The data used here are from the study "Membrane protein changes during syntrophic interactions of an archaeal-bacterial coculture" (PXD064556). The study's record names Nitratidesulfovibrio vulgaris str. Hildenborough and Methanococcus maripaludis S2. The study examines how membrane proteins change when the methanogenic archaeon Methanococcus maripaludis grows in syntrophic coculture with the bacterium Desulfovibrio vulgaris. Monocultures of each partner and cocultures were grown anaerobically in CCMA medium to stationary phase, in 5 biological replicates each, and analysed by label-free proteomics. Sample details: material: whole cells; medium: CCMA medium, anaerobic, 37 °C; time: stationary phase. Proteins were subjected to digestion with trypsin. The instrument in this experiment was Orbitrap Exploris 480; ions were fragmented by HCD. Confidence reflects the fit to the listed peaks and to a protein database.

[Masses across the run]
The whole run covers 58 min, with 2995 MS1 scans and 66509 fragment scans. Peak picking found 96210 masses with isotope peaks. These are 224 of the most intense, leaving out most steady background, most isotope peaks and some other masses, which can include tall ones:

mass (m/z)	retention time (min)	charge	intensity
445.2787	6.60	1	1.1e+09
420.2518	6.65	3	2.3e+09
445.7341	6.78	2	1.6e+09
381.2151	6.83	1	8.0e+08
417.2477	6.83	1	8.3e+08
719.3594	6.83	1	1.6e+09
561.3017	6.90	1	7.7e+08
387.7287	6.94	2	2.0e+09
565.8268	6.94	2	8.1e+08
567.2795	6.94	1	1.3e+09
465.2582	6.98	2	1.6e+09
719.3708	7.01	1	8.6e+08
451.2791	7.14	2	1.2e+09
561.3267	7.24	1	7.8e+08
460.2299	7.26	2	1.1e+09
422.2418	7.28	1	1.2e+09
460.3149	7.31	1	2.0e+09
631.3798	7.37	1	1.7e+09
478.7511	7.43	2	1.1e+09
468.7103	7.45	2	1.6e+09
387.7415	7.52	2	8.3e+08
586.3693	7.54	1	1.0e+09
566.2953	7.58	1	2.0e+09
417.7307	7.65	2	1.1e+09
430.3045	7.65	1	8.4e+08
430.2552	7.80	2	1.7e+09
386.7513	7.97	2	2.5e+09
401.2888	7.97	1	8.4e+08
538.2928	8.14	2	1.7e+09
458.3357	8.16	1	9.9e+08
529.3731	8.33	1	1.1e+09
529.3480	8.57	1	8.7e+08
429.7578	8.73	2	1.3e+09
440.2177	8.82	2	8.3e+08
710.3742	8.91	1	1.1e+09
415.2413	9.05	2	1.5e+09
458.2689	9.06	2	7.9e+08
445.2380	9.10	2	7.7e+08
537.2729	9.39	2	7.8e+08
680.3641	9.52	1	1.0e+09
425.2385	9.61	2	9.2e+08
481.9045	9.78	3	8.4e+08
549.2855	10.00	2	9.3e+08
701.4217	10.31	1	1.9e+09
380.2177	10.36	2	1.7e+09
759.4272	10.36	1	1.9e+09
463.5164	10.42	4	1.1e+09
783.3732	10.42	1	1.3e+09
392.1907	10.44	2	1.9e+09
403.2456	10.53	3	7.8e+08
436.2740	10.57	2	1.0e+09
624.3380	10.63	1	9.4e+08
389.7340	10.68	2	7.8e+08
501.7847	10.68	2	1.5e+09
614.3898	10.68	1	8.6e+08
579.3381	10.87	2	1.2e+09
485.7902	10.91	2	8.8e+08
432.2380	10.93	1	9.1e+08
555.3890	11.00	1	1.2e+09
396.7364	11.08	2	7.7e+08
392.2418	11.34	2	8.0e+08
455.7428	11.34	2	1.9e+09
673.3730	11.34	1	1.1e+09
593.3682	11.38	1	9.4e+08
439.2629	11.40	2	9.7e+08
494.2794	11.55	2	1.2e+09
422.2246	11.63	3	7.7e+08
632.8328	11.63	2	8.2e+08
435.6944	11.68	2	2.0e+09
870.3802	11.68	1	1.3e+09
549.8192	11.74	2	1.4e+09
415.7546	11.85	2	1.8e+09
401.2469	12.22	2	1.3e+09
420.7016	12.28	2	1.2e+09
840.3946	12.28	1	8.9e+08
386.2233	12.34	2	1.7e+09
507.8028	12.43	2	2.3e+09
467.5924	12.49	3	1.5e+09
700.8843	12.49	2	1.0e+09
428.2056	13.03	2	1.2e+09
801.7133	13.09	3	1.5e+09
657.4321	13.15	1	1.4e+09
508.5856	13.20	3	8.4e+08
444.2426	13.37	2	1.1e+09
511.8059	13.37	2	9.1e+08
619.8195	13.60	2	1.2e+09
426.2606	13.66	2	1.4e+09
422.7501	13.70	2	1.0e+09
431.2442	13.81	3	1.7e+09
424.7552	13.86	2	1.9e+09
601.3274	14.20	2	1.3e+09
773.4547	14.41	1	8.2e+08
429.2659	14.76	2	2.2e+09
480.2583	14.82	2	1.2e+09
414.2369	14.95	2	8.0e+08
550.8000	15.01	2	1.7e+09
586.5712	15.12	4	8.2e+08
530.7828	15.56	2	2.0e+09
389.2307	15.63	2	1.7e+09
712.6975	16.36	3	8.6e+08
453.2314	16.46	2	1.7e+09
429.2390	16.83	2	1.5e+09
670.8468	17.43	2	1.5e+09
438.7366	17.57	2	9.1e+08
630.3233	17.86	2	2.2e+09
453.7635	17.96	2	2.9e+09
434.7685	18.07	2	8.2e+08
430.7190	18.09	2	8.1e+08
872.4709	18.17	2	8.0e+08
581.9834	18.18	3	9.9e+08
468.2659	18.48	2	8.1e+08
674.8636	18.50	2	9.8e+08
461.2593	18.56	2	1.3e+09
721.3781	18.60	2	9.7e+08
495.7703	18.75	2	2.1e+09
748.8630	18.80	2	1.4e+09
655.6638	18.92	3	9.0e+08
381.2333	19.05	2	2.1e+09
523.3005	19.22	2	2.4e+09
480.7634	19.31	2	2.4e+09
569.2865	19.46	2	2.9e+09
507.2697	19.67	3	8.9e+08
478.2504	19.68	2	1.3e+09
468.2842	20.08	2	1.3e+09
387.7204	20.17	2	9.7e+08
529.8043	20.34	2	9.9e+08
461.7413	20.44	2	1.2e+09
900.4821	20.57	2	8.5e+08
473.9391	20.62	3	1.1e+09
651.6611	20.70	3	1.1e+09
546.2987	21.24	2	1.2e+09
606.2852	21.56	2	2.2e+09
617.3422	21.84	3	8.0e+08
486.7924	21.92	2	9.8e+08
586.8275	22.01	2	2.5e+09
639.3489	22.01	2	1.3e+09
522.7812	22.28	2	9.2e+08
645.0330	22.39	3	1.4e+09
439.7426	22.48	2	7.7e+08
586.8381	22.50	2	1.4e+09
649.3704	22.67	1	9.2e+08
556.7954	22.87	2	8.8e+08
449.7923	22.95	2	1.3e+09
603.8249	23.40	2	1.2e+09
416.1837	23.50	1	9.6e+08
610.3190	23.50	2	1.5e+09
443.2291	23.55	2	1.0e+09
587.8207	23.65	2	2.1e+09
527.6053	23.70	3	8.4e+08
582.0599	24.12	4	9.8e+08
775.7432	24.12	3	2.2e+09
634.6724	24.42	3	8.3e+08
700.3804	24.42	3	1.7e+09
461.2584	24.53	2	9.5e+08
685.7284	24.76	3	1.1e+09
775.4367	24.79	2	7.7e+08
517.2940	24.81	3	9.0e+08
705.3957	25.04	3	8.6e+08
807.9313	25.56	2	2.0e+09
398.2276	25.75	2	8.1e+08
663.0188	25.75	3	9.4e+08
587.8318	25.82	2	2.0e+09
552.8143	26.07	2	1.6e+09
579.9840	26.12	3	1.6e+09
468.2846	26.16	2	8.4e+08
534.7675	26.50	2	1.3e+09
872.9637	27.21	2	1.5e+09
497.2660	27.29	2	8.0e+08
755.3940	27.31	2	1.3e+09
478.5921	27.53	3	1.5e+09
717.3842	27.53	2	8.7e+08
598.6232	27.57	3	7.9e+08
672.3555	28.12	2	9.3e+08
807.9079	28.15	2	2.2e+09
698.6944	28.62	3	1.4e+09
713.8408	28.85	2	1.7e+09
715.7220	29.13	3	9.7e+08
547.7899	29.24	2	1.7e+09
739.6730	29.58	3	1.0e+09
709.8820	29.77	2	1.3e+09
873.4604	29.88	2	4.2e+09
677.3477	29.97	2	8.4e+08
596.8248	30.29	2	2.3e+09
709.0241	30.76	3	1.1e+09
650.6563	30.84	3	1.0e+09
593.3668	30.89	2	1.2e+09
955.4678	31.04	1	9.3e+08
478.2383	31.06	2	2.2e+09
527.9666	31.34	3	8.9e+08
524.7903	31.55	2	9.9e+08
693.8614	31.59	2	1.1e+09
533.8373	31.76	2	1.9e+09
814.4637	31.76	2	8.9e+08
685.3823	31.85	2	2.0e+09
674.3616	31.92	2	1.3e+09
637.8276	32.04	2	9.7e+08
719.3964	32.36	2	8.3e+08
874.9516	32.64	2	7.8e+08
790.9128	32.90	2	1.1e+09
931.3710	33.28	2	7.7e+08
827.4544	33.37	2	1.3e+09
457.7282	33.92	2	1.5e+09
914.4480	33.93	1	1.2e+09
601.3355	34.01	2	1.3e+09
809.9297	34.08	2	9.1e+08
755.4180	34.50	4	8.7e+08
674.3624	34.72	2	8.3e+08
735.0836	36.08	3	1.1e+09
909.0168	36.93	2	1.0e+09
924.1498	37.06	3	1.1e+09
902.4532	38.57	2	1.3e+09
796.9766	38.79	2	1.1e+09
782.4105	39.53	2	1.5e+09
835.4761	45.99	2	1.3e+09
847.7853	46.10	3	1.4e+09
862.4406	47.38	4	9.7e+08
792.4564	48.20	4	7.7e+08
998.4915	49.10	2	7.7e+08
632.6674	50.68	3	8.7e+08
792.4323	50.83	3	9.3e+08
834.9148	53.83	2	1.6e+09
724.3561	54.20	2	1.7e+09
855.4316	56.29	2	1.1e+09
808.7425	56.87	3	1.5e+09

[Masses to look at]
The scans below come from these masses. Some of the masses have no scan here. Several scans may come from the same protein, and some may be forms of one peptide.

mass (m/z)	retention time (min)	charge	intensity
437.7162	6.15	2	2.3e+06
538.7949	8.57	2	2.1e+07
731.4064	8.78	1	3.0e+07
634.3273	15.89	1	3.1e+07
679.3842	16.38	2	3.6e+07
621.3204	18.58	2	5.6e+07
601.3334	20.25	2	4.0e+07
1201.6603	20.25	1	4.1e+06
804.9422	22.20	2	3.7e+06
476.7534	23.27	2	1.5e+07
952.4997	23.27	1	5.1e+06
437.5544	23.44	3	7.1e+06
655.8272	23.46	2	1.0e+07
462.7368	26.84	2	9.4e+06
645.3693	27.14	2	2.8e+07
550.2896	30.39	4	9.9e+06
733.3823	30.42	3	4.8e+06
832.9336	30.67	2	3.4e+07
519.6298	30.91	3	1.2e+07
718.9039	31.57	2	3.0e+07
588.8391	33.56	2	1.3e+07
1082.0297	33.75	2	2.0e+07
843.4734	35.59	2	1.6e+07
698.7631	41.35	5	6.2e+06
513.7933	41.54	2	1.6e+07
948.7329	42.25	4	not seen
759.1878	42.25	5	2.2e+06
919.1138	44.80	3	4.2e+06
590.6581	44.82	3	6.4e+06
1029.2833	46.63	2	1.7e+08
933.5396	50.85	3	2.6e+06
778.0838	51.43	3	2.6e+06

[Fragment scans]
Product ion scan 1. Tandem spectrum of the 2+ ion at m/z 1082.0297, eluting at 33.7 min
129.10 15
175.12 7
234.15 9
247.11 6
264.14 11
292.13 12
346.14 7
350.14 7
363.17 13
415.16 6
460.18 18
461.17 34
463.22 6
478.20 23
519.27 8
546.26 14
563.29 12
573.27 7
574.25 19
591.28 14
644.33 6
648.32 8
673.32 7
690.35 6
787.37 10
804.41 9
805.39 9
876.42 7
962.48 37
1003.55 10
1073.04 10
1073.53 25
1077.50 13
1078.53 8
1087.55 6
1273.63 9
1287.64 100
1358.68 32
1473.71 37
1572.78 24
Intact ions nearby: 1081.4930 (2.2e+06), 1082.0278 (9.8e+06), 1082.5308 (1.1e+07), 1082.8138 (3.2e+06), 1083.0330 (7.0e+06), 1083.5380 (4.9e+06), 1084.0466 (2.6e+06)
Assignment: QYADIVDAPIDGTGVEAAMAR (secure)
From: Rhodanese-like domain protein (DVU_1973, Q72AL9, Nitratidesulfovibrio vulgaris)
Fragment assignments:
1287.64	y13
962.48	y10
1473.71	y15
461.17	b4-NH3
1358.68	y14
1572.78	y16
478.20	b4
574.25	b5-NH3
460.18	b4-H2O
591.28	b5
1077.50	y11
363.17	b3
292.13	b2
563.29	a5
264.14	a2
787.37	b7-H2O
804.41	y8
648.32	y6
519.27	y5
350.14	int YAD
673.32	b6-NH3
573.27	b5-H2O
175.12	y1
346.14	b3-NH3
876.42	b8
463.22	int YADI
644.33	y13^2
690.35	b6

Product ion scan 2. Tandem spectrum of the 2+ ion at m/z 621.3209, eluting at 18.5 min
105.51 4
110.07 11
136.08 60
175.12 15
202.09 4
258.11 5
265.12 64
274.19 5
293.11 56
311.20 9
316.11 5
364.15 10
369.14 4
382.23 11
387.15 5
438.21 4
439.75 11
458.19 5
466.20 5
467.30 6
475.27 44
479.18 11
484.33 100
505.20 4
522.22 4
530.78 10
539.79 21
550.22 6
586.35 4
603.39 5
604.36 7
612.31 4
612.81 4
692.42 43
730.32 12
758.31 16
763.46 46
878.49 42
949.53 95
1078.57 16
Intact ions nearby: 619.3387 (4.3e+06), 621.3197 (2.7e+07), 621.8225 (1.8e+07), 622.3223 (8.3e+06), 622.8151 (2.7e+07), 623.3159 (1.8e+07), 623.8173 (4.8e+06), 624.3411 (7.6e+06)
Assignment: unidentified

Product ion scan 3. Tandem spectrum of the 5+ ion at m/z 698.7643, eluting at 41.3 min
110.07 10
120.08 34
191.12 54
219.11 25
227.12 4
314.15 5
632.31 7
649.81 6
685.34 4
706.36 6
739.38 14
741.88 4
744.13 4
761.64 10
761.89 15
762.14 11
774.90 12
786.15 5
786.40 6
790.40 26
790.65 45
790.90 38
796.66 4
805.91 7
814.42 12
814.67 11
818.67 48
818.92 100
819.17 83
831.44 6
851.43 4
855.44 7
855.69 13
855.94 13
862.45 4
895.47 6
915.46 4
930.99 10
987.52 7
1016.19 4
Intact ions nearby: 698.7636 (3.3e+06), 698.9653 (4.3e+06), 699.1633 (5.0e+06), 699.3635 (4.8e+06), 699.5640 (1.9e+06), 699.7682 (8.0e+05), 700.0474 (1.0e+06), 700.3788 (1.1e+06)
Assignment: AFLDAMTREEKSHLAQLATLLDRHLEGESHA (probable)
From: Rhodanese-like domain protein (DVU_1973, Q72AL9, Nitratidesulfovibrio vulgaris)
Fragment assignments:
191.12	a2
120.08	immonium F
219.11	b2
739.38	y13^2
774.90	y14^2
110.07	immonium H
930.99	y17^2
987.52	y18^2
632.31	y11^2
831.44	y15^2
895.47	y16^2
314.15	y3
227.12	y2

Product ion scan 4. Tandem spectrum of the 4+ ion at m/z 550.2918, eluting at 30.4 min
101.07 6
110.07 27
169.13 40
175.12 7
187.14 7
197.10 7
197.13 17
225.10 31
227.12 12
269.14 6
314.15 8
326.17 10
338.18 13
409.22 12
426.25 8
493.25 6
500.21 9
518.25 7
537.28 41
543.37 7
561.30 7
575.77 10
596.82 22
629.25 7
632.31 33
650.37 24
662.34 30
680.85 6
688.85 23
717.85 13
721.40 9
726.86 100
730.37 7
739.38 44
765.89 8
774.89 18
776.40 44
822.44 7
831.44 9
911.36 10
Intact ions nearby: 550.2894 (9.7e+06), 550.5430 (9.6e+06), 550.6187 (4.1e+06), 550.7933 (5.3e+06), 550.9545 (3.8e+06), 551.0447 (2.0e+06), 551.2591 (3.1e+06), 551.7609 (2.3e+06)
Relative to scan 3, the neutral mass is about 1291.65 Da lighter. Recurring here: scan 3's y2, y3, y11^2, y13^2, y14^2 and y15^2.
Assignment: SHLAQLATLLDRHLEGESHA (secure)
From: Rhodanese-like domain protein (DVU_1973, Q72AL9, Nitratidesulfovibrio vulgaris)
Fragment assignments:
739.38	y13^2
537.28	b5
632.31	y11^2
225.10	b2
110.07	immonium H
650.37	b6
688.85	y12^2
774.89	y14^2
338.18	b3
409.22	b4
227.12	y2
575.77	y10^2
831.44	y15^2
500.21	y5
721.40	b7
314.15	y3
765.89	y14-H2O^2
197.10	a2
518.25	y9^2
730.37	y13-H2O^2
629.25	y6
269.14	b5^2
493.25	y13^3
101.07	immonium Q

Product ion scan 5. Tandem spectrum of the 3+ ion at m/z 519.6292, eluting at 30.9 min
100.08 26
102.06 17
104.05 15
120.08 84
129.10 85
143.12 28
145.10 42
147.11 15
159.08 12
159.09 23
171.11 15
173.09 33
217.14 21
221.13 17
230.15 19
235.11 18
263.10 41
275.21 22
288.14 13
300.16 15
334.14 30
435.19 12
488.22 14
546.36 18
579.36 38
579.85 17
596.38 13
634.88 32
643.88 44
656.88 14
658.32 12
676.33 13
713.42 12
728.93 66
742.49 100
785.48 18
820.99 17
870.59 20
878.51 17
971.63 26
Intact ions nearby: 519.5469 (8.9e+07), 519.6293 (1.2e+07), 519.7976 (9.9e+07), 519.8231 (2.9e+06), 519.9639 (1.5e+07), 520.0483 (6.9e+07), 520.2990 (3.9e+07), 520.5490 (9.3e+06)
Assignment: MLEFFVLKAPHPK (favoured)
From: Quercetin dioxygenase-like cupin family protein (MMP0723, Q6LZA6, Methanococcus maripaludis), if the peptide is right
Fragment assignments:
129.10	y1-H2O
120.08	immonium F
217.14	a2
102.06	immonium E
104.05	immonium M
147.11	y1
656.88	y11^2
713.42	y12^2
Further peaks fit a co-eluting peptide: ATFDALGIEWTKPVGTIKK (4+), giving b2 173.09, y2 275.21, b4 435.19, y5 546.36, b7 676.33, y7 742.49

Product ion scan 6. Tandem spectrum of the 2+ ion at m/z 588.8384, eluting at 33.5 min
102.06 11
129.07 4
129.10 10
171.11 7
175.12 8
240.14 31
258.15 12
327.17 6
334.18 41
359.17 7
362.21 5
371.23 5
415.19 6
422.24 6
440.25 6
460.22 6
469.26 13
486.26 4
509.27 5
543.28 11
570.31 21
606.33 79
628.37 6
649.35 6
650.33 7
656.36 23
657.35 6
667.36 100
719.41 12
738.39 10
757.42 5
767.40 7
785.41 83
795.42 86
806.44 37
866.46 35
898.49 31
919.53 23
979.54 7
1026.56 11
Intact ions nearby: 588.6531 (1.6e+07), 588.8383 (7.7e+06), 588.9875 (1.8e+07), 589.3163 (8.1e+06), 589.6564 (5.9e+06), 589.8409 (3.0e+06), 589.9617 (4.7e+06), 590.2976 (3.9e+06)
Assignment: GSILSIPFNTK (secure)
From: Quercetin dioxygenase-like cupin family protein (MMP0723, Q6LZA6, Methanococcus maripaludis)
Fragment assignments:
606.33	y5
806.44	y7
240.14	b3-H2O
919.53	y8
258.15	b3
719.41	y6
129.10	y1-H2O
359.17	int PFN
440.25	b5-H2O
460.22	int PFNT
362.21	y3
371.23	b4
509.27	y4
Further peaks fit a co-eluting peptide: KLEDGIEIAGAPTFFR (3+), giving y1 175.12, y3 469.26, b4 486.26, b5 543.28, y4 570.31, b6 656.36, y5 667.36, y6 738.39, b7 785.41, y7 795.42, y8 866.46, b8 898.49, y9 979.54, b10 1026.56

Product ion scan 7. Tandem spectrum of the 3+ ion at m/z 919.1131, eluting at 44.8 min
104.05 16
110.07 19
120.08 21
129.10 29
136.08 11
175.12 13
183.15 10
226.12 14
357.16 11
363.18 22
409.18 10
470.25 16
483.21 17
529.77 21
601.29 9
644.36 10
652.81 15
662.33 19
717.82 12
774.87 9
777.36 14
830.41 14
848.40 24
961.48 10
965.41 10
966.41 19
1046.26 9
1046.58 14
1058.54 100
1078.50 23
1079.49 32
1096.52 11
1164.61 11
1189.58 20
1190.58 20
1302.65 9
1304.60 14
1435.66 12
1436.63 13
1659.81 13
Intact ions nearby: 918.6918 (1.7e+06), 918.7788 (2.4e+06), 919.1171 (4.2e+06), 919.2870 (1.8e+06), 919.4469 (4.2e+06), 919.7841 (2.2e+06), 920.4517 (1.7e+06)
Assignment: QPAEYAEGHIPGAMLMPLADLADGMR picked at isotope +1 (probable)
From: Rhodanese-like domain protein (DVU_1973, Q72AL9, Nitratidesulfovibrio vulgaris)
Fragment assignments:
1058.54	y10
1079.49	b10-NH3
848.40	y8
1078.50	b10-H2O
363.18	y3
529.77	y10^2
1190.58	y11 13C
1189.58	y11
662.33	y6
966.41	b9-NH3
110.07	immonium H
483.21	b9-H2O^2
470.25	int PGAML
104.05	immonium M
652.81	b13-NH3^2
226.12	b2
1304.60	b13-NH3
777.36	y7
175.12	y1
717.82	b14-H2O^2
357.16	int PGAM
1096.52	b10
136.08	immonium Y
965.41	b9-H2O
961.48	y9
409.18	b4-NH3
601.29	int PGAMLM
774.87	b15-NH3^2
1302.65	y12

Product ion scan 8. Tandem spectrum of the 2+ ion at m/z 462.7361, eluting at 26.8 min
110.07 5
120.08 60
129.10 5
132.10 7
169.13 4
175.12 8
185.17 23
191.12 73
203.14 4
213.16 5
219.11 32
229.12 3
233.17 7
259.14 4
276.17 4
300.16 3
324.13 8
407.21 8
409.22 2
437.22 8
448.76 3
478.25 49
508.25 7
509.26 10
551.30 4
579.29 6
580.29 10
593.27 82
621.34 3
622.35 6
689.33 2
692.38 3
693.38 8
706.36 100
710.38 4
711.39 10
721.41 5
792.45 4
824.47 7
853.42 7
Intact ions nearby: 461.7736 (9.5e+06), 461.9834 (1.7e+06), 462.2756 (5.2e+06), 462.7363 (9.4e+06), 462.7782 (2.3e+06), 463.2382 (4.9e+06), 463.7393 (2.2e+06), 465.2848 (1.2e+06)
Assignment: AFLDAMTR (secure)
From: Rhodanese-like domain protein (DVU_1973, Q72AL9, Nitratidesulfovibrio vulgaris)
Fragment assignments:
706.36	y6
593.27	y5
191.12	a2
120.08	immonium F
478.25	y4
219.11	b2
407.21	y3
175.12	y1
853.42	y7
259.14	y2-NH3
276.17	y2
229.12	int LD
300.16	int LDA
689.33	y6-NH3

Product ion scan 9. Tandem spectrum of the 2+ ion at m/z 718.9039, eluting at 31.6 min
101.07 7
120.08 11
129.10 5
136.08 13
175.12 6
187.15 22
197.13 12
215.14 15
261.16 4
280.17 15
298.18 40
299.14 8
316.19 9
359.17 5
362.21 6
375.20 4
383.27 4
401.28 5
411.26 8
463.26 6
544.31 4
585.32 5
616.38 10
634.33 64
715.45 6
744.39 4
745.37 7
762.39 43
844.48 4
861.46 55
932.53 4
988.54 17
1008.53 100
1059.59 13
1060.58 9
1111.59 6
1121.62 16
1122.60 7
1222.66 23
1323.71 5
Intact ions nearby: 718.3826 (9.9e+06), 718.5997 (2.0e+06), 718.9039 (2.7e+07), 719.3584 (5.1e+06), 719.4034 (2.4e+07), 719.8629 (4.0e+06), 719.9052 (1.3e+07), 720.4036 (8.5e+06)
Assignment: ITTIFVQPQFSR (secure)
From: Cation ABC transporter, periplasmc-binding protein (DVU_1343, Q72CE0, Nitratidesulfovibrio vulgaris)
Fragment assignments:
1008.53	y8
634.33	y5
861.46	y7
762.39	y6
298.18	b3-H2O
1222.66	y10
187.15	a2
1121.62	y9
215.14	b2
197.13	b2-H2O
120.08	immonium F
316.19	b3
411.26	b4-H2O
745.37	y6-NH3
101.07	immonium Q
362.21	int TIF
463.26	int TTIF
175.12	y1
1323.71	y11
261.16	int IF
375.20	int FVQ
744.39	y6-H2O

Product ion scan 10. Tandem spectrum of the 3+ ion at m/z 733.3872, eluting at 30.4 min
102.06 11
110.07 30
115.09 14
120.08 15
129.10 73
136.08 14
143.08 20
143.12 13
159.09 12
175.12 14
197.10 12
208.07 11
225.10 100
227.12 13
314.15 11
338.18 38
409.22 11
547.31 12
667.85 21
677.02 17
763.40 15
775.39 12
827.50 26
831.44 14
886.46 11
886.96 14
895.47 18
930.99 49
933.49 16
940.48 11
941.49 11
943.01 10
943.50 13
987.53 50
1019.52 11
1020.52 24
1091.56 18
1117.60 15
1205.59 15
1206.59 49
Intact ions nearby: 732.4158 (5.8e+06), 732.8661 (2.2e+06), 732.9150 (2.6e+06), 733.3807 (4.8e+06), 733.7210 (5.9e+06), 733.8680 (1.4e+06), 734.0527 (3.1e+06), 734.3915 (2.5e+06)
Same neutral mass as scan 4, in a different charge state and at about the same time. The peaks in common include that scan's b2, b3, b4, y2, y3 and y15^2.
Assignment: SHLAQLATLLDRHLEGESHA (probable)
From: Rhodanese-like domain protein (DVU_1973, Q72AL9, Nitratidesulfovibrio vulgaris)
Fragment assignments:
225.10	b2
987.53	y18^2
930.99	y17^2
338.18	b3
110.07	immonium H
895.47	y16^2
831.44	y15^2
886.96	y16-NH3^2
227.12	y2
197.10	a2
314.15	y3
409.22	b4
102.06	immonium E
886.46	y16-H2O^2
943.01	b17^2

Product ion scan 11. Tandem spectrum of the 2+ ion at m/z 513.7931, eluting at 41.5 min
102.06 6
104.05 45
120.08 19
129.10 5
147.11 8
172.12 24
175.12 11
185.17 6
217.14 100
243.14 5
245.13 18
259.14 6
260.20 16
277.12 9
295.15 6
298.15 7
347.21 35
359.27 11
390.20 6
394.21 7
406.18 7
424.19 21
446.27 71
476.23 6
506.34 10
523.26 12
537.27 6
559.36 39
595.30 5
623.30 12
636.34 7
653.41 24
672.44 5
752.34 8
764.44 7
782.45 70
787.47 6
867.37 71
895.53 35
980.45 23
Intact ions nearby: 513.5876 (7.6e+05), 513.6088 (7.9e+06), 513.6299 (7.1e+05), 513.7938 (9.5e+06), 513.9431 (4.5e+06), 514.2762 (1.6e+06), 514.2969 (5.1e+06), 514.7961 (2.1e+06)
Assignment: MLEFFVLK (secure)
From: Quercetin dioxygenase-like cupin family protein (MMP0723, Q6LZA6, Methanococcus maripaludis)
Fragment assignments:
217.14	a2
782.45	y6
104.05	immonium M
895.53	y7
653.41	y5
424.19	int EFF
120.08	immonium F
245.13	b2
260.20	y2
523.26	int EFFV
359.27	y3
506.34	y4
277.12	int EF
147.11	y1
394.21	int FFV
406.18	int EFF-H2O
764.44	y6-H2O
102.06	immonium E
295.15	int FF
390.20	int LEF
537.27	int LEFF
129.10	y1-H2O
243.14	int LE
Further peaks fit a co-eluting peptide: GRDFFEDLLVATR (3+), giving y1 175.12, y3 347.21, y4 446.27, b4 476.23, y5 559.36, b5 623.30, y6 672.44, b6 752.34, y7 787.47, b7 867.37, b8 980.45

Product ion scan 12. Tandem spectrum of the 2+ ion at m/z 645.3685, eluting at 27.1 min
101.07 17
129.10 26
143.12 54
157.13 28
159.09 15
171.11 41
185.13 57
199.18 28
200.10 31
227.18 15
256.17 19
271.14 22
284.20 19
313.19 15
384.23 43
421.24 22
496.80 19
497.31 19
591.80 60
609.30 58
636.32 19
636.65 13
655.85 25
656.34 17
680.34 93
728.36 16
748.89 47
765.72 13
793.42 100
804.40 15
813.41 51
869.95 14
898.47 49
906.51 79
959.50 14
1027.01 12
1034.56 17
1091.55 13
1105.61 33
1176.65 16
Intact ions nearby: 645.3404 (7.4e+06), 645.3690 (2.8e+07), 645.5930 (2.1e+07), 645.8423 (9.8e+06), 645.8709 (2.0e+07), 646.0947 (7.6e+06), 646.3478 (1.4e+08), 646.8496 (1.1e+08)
Assignment: IAAQLLAGNGFSK (secure)
From: Rhodanese-like domain protein (DVU_1973, Q72AL9, Nitratidesulfovibrio vulgaris)
Fragment assignments:
793.42	y8
680.34	y7
906.51	y9
609.30	y6
185.13	b2
384.23	b4
1105.61	y11
200.10	int AQ
199.18	int LL-CO
157.13	a2
129.10	y1-H2O
271.14	int AAQ
497.31	b5
256.17	b3
1034.56	y10
101.07	immonium Q
1176.65	y12
227.18	int LL
313.19	int AQL

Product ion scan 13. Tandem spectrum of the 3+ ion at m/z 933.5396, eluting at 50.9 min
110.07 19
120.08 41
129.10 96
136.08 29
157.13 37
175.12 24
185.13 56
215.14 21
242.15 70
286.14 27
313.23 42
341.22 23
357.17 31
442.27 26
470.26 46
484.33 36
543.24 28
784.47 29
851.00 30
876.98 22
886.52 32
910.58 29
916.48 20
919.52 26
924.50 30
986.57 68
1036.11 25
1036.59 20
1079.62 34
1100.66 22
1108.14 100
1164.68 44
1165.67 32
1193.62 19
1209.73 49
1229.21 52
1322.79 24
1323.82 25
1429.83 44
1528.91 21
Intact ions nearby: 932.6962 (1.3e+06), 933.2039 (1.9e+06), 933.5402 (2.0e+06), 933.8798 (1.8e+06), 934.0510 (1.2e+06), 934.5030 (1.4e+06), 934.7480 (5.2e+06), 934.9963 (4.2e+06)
Assignment: none found

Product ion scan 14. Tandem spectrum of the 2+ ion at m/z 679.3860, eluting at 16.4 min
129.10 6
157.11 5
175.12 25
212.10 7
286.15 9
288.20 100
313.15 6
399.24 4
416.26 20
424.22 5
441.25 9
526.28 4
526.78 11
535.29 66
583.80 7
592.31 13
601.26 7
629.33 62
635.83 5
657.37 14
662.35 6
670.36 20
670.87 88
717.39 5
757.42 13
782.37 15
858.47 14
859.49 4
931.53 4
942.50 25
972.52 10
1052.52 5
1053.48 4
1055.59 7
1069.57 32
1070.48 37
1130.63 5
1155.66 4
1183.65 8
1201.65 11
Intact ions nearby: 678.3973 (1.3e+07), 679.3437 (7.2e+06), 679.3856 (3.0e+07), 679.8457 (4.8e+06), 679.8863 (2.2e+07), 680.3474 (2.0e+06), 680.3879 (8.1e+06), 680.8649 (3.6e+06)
Assignment: RAAQTIATEIGAR (secure)
From: Cation ABC transporter, periplasmc-binding protein (DVU_1343, Q72CE0, Nitratidesulfovibrio vulgaris)
Fragment assignments:
670.87	precursor-NH3^2
629.33	y6-NH3
175.12	y1
942.50	b9
416.26	y4
1201.65	y12
286.15	y3-NH3
1183.65	b12
1055.59	b10
157.11	y1-H2O
717.39	y7
1130.63	y11
1155.66	a12
931.53	y9
399.24	y4-NH3

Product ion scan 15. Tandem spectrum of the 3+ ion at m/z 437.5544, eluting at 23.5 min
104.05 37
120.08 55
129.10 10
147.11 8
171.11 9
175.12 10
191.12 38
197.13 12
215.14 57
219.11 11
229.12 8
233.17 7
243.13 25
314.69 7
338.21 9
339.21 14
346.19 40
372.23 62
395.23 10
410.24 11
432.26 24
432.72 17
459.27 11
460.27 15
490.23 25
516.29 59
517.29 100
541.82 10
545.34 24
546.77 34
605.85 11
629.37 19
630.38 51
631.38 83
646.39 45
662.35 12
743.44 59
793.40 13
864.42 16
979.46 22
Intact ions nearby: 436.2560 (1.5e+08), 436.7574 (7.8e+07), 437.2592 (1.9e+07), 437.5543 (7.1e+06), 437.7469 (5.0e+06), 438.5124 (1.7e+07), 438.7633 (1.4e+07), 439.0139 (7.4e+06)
Against scan 8, the neutral mass is about 386.18 Da heavier. Recurring here: that scan's b2. Moved by the same mass: that scan's y2 to 662.35 (y5 here), y3 to 793.40 (y6 here), y4 to 864.42 (y7 here), y5 to 979.46 (y8 here).
Assignment: AFLDAMTREEK (secure)
From: Rhodanese-like domain protein (DVU_1973, Q72AL9, Nitratidesulfovibrio vulgaris)
Fragment assignments:
120.08	immonium F
191.12	a2
104.05	immonium M
546.77	y9^2
490.23	y8^2
979.46	y8
432.72	y7^2
864.42	y7
793.40	y6
662.35	y5
219.11	b2
129.10	y1-H2O
147.11	y1
Further peaks fit a co-eluting peptide: ELLGLGNR (2+), giving y1 175.12, b2 243.13, y3 346.19, y4 459.27, y5 516.29, y6 629.37

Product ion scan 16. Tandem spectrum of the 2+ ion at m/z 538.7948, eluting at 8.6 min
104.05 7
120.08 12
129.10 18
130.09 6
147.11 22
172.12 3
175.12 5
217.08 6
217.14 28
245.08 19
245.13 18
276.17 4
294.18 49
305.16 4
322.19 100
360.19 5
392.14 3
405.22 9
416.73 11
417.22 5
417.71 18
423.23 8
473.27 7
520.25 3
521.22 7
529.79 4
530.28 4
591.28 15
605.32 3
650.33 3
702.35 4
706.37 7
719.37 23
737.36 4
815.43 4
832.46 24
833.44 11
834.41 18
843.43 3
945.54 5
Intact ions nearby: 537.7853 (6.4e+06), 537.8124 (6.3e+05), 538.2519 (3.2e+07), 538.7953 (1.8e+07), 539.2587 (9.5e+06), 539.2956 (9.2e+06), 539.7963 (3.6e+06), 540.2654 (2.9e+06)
Assignment: MLIKNENSK (secure)
From: Quercetin dioxygenase-like cupin family protein (MMP0723, Q6LZA6, Methanococcus maripaludis)
Fragment assignments:
217.14	a2
832.46	y7
719.37	y6
147.11	y1
245.13	b2
129.10	y1-H2O
591.28	y5
416.73	y7^2
473.27	y8^2
104.05	immonium M
130.09	y1-NH3
945.54	y8
360.19	y6^2
530.28	precursor-NH3^2
529.79	precursor-H2O^2
815.43	y7-NH3
702.35	y6-NH3

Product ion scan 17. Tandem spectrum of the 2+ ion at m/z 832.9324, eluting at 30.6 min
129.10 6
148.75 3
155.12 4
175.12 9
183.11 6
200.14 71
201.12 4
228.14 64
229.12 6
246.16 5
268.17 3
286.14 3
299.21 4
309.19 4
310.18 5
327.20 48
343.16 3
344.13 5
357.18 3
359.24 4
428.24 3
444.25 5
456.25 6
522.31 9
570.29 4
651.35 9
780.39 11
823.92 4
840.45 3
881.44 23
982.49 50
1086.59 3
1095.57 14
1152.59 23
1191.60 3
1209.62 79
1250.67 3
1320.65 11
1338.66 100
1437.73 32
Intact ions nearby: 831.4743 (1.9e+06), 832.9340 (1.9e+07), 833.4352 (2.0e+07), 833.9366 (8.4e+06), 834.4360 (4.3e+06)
Assignment: NLVEGGLTTEEYLAR (secure)
From: Rhodanese-like domain protein (DVU_1973, Q72AL9, Nitratidesulfovibrio vulgaris)
Fragment assignments:
1338.66	y12
1209.62	y11
200.14	a2
228.14	b2
982.49	y8
327.20	b3
1437.73	y13
1152.59	y10
881.44	y7
1095.57	y9
780.39	y6
1320.65	y12-H2O
651.35	y5
175.12	y1
522.31	y4
456.25	b4
246.16	y2
310.18	b3-NH3
359.24	y3
299.21	a3
309.19	b3-H2O
570.29	b6
823.92	precursor-H2O^2
343.16	int VEGG
357.18	int EGGL
286.14	int VEG
1191.60	y11-H2O

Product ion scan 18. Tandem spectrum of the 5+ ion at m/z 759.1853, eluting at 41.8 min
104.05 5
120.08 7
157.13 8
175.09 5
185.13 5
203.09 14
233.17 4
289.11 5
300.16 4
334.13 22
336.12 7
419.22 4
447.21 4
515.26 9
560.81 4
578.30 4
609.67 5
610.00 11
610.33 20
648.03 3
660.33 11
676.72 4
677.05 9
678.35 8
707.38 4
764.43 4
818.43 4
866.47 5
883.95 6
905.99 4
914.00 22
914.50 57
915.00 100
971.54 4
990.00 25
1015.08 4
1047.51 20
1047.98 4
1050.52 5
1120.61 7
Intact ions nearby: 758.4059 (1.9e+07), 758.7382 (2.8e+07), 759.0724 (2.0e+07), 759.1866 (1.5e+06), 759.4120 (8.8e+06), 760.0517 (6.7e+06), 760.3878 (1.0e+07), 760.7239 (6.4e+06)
Assignment: FLVFHPSWNYFAHNYGLTELSIEVEGREPSPR (uncertain)
From: Cation ABC transporter, periplasmc-binding protein (DVU_1343, Q72CE0, Nitratidesulfovibrio vulgaris), if the peptide is right
Fragment assignments:
1047.51	b17^2
678.35	y12^2
120.08	immonium F
578.30	y10^2
233.17	a2

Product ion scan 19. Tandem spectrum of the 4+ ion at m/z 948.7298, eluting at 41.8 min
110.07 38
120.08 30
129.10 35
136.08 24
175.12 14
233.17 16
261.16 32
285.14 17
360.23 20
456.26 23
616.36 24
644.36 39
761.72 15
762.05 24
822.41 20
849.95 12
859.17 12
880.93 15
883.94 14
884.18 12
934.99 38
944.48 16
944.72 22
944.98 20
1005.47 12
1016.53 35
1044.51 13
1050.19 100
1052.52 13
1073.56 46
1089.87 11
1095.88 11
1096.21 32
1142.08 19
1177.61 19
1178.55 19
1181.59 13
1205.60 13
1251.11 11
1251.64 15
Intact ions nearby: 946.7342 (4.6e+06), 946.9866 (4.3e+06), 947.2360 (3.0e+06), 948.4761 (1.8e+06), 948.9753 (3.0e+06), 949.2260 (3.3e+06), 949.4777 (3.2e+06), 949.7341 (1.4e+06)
Assignment: FLVFHPSWNYFAHNYGLTELSIEVEGREPSPR (probable)
From: Cation ABC transporter, periplasmc-binding protein (DVU_1343, Q72CE0, Nitratidesulfovibrio vulgaris)
Fragment assignments:
1050.19	y27^3
1073.56	y19^2
644.36	b5
110.07	immonium H
934.99	y17^2
1016.53	y18^2
1096.21	y28^3 13C
261.16	b2
120.08	immonium F
762.05	y20^3 13C
616.36	a5
136.08	immonium Y
456.26	y4
944.72	precursor-NH3^4 13C
944.98	precursor-NH3^4 13C2
360.23	b3
1177.61	y21^2
1142.08	y20^2
285.14	int FH
233.17	a2
944.48	precursor-NH3^4
761.72	y20^3
1251.64	y11-NH3
880.93	b14^2
175.12	y1
849.95	y15^2
1251.11	y22^2
1095.88	y28^3

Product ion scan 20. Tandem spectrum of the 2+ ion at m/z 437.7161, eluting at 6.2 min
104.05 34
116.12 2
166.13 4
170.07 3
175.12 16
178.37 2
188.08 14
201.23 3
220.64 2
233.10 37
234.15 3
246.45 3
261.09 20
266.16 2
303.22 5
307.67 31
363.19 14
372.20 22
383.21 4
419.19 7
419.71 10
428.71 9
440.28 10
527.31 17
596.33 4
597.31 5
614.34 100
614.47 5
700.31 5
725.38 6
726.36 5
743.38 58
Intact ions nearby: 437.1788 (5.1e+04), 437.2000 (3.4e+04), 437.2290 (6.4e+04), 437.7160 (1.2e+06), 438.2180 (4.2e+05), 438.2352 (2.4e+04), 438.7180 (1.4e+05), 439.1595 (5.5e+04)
Assignment: MESSHKR (secure)
From: Rhodanese-like domain protein (DVU_1973, Q72AL9, Nitratidesulfovibrio vulgaris)
Fragment assignments:
614.34	y5
743.38	y6
233.10	a2
104.05	immonium M
307.67	y5^2
372.20	y6^2
261.09	b2
527.31	y4
175.12	y1
363.19	y6-H2O^2
440.28	y3
428.71	precursor-H2O^2
725.38	y6-H2O
597.31	y5-NH3
303.22	y2
726.36	y6-NH3
700.31	b6
596.33	y5-H2O
266.16	int HK

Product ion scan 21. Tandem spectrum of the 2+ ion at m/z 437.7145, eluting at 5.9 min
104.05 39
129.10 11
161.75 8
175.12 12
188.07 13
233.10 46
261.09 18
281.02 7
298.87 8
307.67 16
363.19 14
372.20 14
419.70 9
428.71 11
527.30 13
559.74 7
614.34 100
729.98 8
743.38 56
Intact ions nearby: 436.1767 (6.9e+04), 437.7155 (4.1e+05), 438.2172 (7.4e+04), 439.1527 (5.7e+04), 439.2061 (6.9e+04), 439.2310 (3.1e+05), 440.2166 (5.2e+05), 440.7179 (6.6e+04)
The same precursor as scan 20 and at about the same time. The peaks in common include that scan's b2, y1, y4, y5, y5^2, y6 and y6^2.
Assignment: MESSHKR (probable)
From: Rhodanese-like domain protein (DVU_1973, Q72AL9, Nitratidesulfovibrio vulgaris)
Fragment assignments:
614.34	y5
743.38	y6
233.10	a2
104.05	immonium M
261.09	b2
307.67	y5^2
363.19	y6-H2O^2
372.20	y6^2
527.30	y4
175.12	y1
428.71	precursor-H2O^2

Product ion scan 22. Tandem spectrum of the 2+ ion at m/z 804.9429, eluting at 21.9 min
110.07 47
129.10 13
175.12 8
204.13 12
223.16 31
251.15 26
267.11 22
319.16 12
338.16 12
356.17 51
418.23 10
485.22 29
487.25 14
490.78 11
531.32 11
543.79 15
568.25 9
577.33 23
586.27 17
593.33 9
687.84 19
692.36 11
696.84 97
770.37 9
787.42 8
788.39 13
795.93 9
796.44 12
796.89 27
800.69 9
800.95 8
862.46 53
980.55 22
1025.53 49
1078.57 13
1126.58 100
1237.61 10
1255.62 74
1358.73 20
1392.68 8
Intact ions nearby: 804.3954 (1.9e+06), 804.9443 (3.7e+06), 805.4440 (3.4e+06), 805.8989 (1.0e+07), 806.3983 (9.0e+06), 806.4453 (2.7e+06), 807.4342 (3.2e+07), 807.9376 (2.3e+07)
Assignment: HISNSNVNLVIVDGK (probable)
From: Quercetin dioxygenase-like cupin family protein (MMP0723, Q6LZA6, Methanococcus maripaludis)
Fragment assignments:
110.07	immonium H
223.16	a2
251.15	b2
1358.73	y13
129.10	y1-H2O
1078.57	b10
204.13	y2
319.16	y3
796.44	precursor-H2O^2 13C
531.32	y5
418.23	y4
795.93	precursor-H2O^2
Further peaks fit a co-eluting peptide: AFHETYGLDTVTTR (2+), giving y1 175.12, b3 356.17, b4 485.22, y5 577.33, b5 586.27, y6 692.36, y8 862.46, y9 1025.53, y10 1126.58, y11 1255.62, y12 1392.68

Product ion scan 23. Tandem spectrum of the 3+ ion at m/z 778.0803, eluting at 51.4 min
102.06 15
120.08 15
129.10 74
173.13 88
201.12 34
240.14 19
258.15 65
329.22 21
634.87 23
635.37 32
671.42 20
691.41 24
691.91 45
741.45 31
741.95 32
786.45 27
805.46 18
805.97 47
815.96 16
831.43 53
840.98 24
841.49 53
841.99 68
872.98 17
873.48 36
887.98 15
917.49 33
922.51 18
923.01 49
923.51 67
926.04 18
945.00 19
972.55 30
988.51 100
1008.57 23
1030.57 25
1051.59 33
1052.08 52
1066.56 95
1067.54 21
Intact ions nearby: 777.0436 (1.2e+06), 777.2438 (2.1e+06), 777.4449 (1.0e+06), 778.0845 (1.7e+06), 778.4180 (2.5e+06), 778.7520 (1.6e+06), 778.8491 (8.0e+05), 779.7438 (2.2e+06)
Assignment: SLGVSNISESAEKIMDIIAQAR (probable)
From: RNA-free ribonuclease P (MMP1472, Q6LX80, Methanococcus maripaludis) (or a close relative)
Fragment assignments:
988.51	y18^2
1066.56	y20^2
173.13	a2
258.15	b3
831.43	y15^2
201.12	b2
917.49	y8
786.45	y7
1030.57	y9
671.42	y6
240.14	b3-H2O
945.00	y17^2
102.06	immonium E
887.98	y16^2

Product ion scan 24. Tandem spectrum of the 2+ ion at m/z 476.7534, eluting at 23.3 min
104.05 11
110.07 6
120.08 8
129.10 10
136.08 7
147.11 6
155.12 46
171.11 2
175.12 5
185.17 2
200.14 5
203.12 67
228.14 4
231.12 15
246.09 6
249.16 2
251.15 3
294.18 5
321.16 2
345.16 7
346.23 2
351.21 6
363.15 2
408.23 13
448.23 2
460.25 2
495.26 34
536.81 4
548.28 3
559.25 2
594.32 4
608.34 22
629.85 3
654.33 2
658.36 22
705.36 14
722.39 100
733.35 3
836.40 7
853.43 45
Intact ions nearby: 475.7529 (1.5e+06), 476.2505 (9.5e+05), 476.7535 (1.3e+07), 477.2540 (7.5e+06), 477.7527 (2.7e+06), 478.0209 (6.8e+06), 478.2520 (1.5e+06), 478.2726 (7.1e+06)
Assignment: VMNLSGGFK (secure)
From: Rhodanese-like domain protein (DVU_1973, Q72AL9, Nitratidesulfovibrio vulgaris)
Fragment assignments:
722.39	y7
203.12	a2
853.43	y8
495.26	y5
608.34	y6
231.12	b2
705.36	y7-NH3
408.23	y4
104.05	immonium M
129.10	y1-H2O
120.08	immonium F
345.16	b3
836.40	y8-NH3
246.09	int MN
351.21	y3
147.11	y1
200.14	int NL-CO
294.18	y2
228.14	int NL

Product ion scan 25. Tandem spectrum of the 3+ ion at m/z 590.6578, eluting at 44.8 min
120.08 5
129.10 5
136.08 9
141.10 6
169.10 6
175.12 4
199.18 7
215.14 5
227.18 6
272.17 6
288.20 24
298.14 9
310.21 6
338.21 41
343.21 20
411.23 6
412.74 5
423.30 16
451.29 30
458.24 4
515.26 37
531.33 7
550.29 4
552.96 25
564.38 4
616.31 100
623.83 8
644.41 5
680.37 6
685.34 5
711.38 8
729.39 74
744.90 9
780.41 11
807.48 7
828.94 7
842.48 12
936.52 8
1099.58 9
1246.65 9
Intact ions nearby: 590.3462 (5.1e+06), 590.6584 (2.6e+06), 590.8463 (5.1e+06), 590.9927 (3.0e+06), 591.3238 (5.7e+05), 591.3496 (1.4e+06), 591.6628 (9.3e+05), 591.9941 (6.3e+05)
Assignment: IPAEIFYEYIKDLR (secure)
From: RNA-free ribonuclease P (MMP1472, Q6LX80, Methanococcus maripaludis) (or a close relative)
Fragment assignments:
552.96	y13^3
288.20	y2
780.41	y12^2
1099.58	y8
744.90	y11^2
298.14	int PAE
136.08	immonium Y
1246.65	y9
936.52	y7
623.83	y9^2
531.33	y4
807.48	y6
828.94	y13^2
680.37	y10^2
411.23	b4
644.41	y5
120.08	immonium F
175.12	y1
550.29	y8^2

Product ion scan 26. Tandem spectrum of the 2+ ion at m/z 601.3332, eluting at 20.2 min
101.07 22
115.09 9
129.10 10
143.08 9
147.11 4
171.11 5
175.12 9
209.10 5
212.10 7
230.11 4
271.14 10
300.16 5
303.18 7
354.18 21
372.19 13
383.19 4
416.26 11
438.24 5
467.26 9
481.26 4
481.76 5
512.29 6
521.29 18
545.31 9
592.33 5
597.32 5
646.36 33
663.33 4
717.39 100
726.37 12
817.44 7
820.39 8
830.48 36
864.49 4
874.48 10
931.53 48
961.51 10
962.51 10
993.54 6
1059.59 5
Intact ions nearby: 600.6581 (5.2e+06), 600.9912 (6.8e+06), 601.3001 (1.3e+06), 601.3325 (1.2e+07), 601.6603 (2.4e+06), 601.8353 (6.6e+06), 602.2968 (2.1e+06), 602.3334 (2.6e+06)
Against scan 14, the neutral mass is about 156.11 Da lighter. The peaks in common include that scan's y1, y4, y7 and y9.
Assignment: AAQTIATEIGAR (secure)
From: Cation ABC transporter, periplasmc-binding protein (DVU_1343, Q72CE0, Nitratidesulfovibrio vulgaris)
Fragment assignments:
717.39	y7
931.53	y9
830.48	y8
646.36	y6
101.07	immonium Q
354.18	b4-H2O
521.29	y10-H2O^2
372.19	b4
416.26	y4
271.14	b3
143.08	b2
115.09	a2
467.26	b5-H2O
545.31	y5
175.12	y1
303.18	y3
212.10	int QT-H2O
171.11	int IG
592.33	precursor-H2O^2
1059.59	y10
300.16	int EIG
230.11	int QT

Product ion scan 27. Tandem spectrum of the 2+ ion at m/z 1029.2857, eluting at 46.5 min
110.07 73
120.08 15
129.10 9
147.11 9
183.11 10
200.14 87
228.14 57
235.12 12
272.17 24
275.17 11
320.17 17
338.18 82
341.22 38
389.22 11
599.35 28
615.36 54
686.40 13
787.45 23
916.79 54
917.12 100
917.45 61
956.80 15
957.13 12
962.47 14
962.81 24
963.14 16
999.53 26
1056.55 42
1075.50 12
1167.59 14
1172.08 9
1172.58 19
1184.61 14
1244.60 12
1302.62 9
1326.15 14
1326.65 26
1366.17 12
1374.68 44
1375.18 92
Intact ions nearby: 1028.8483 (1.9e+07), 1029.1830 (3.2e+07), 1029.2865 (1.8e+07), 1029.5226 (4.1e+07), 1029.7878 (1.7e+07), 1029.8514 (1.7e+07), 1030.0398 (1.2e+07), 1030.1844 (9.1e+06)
Assignment: unidentified
Several fragments fit a peptide of similar m/z: NLIFGANYLQSHILHFYHLSAQDFVQGPDTAPFVPR (4+), giving b2 228.14, y2 272.17, b3 341.22, y5 615.36, y6 686.40, y7 787.45, y9 999.53, y10 1056.55, y11 1184.61

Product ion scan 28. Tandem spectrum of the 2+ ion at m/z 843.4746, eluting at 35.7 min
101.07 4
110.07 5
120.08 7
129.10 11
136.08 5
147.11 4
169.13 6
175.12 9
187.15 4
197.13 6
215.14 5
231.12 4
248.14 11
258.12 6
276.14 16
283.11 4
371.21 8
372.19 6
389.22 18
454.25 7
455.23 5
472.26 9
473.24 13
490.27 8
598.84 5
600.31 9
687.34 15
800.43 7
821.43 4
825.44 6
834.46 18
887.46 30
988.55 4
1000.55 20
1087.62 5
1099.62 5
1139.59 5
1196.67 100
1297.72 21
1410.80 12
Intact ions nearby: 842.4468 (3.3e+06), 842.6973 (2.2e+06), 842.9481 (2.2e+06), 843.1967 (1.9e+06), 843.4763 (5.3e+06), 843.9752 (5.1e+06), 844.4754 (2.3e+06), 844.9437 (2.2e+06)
Assignment: QFLTPVISLSPEQAR (secure)
From: Rhodanese-like domain protein (DVU_1973, Q72AL9, Nitratidesulfovibrio vulgaris)
Fragment assignments:
1196.67	y11
887.46	y8
1297.72	y12
1000.55	y9
834.46	precursor-H2O^2
389.22	b3
276.14	b2
687.34	y6
473.24	b4-NH3
1410.80	y13
248.14	a2
472.26	b4-H2O
600.31	y5
175.12	y1
490.27	b4
371.21	b3-H2O
120.08	immonium F
800.43	y7
197.13	int PV
258.12	b2-H2O
372.19	b3-NH3
169.13	int PV-CO
215.14	int LT
598.84	y11^2
1099.62	y10
101.07	a1
187.15	int LT-CO

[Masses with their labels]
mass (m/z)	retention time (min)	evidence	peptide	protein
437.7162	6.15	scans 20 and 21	MESSHKR	Rhodanese-like domain protein (Q72AL9)
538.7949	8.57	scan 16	MLIKNENSK	Quercetin dioxygenase-like cupin family protein (Q6LZA6)
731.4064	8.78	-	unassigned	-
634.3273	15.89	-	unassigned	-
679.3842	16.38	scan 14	RAAQTIATEIGAR	Cation ABC transporter, periplasmc-binding protein (Q72CE0)
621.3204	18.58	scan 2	unassigned	-
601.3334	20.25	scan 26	AAQTIATEIGAR	Cation ABC transporter, periplasmc-binding protein (Q72CE0)
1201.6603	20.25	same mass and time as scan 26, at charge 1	AAQTIATEIGAR	Cation ABC transporter, periplasmc-binding protein (Q72CE0)
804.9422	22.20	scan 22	HISNSNVNLVIVDGK	Quercetin dioxygenase-like cupin family protein (Q6LZA6)
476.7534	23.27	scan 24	VMNLSGGFK	Rhodanese-like domain protein (Q72AL9)
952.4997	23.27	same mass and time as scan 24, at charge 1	VMNLSGGFK	Rhodanese-like domain protein (Q72AL9)
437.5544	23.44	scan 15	AFLDAMTREEK	Rhodanese-like domain protein (Q72AL9)
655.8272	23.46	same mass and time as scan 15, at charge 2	AFLDAMTREEK	Rhodanese-like domain protein (Q72AL9)
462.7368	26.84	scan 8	AFLDAMTR	Rhodanese-like domain protein (Q72AL9)
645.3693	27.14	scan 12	IAAQLLAGNGFSK	Rhodanese-like domain protein (Q72AL9)
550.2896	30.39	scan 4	SHLAQLATLLDRHLEGESHA	Rhodanese-like domain protein (Q72AL9)
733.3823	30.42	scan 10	SHLAQLATLLDRHLEGESHA	Rhodanese-like domain protein (Q72AL9)
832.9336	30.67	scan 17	NLVEGGLTTEEYLAR	Rhodanese-like domain protein (Q72AL9)
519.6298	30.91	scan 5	MLEFFVLKAPHPK (uncertain)	Quercetin dioxygenase-like cupin family protein (Q6LZA6), if the peptide is right
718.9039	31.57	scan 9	ITTIFVQPQFSR	Cation ABC transporter, periplasmc-binding protein (Q72CE0)
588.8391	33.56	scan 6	GSILSIPFNTK	Quercetin dioxygenase-like cupin family protein (Q6LZA6)
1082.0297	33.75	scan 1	QYADIVDAPIDGTGVEAAMAR	Rhodanese-like domain protein (Q72AL9)
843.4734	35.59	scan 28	QFLTPVISLSPEQAR	Rhodanese-like domain protein (Q72AL9)
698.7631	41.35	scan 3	AFLDAMTREEKSHLAQLATLLDRHLEGESHA	Rhodanese-like domain protein (Q72AL9)
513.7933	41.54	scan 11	MLEFFVLK	Quercetin dioxygenase-like cupin family protein (Q6LZA6)
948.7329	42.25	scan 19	FLVFHPSWNYFAHNYGLTELSIEVEGREPSPR	Cation ABC transporter, periplasmc-binding protein (Q72CE0)
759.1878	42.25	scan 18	FLVFHPSWNYFAHNYGLTELSIEVEGREPSPR (uncertain)	Cation ABC transporter, periplasmc-binding protein (Q72CE0), if the peptide is right
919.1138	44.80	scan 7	QPAEYAEGHIPGAMLMPLADLADGMR picked at isotope +1	Rhodanese-like domain protein (Q72AL9)
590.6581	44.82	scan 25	IPAEIFYEYIKDLR	MMP1472 (or a close relative)
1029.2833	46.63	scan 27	unassigned	-
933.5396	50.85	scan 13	unassigned	-
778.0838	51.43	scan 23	SLGVSNISESAEKIMDIIAQAR	MMP1472 (or a close relative)

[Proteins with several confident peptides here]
- Scans 1, 3, 4, 7, 8, 10, 12, 15, 17, 20, 21, 24 and 28: 11 peptides of Rhodanese-like domain protein (DVU_1973, Q72AL9, Nitratidesulfovibrio vulgaris). These scans cover residues 5-19, 36-61, 81-102, 166-172, 177-212 and 252-282 of its 282 residues.
- Scans 6, 11, 16 and 22: 4 peptides of Quercetin dioxygenase-like cupin family protein (MMP0723, Q6LZA6, Methanococcus maripaludis). These scans cover residues 41-55 and 71-98 of its 114 residues. Scan 5 may belong here too.
- Scans 9, 14, 19 and 26: 4 peptides of Cation ABC transporter, periplasmc-binding protein (DVU_1343, Q72CE0, Nitratidesulfovibrio vulgaris). These scans cover residues 238-269 and 283-307 of its 335 residues. Scan 18 may belong here too.
- Scans 23 and 25: 2 peptides of RNA-free ribonuclease P (MMP1472, Q6LX80, Methanococcus maripaludis). These scans cover residues 21-42 and 93-106 of its 223 residues. Each could also come from a close relative.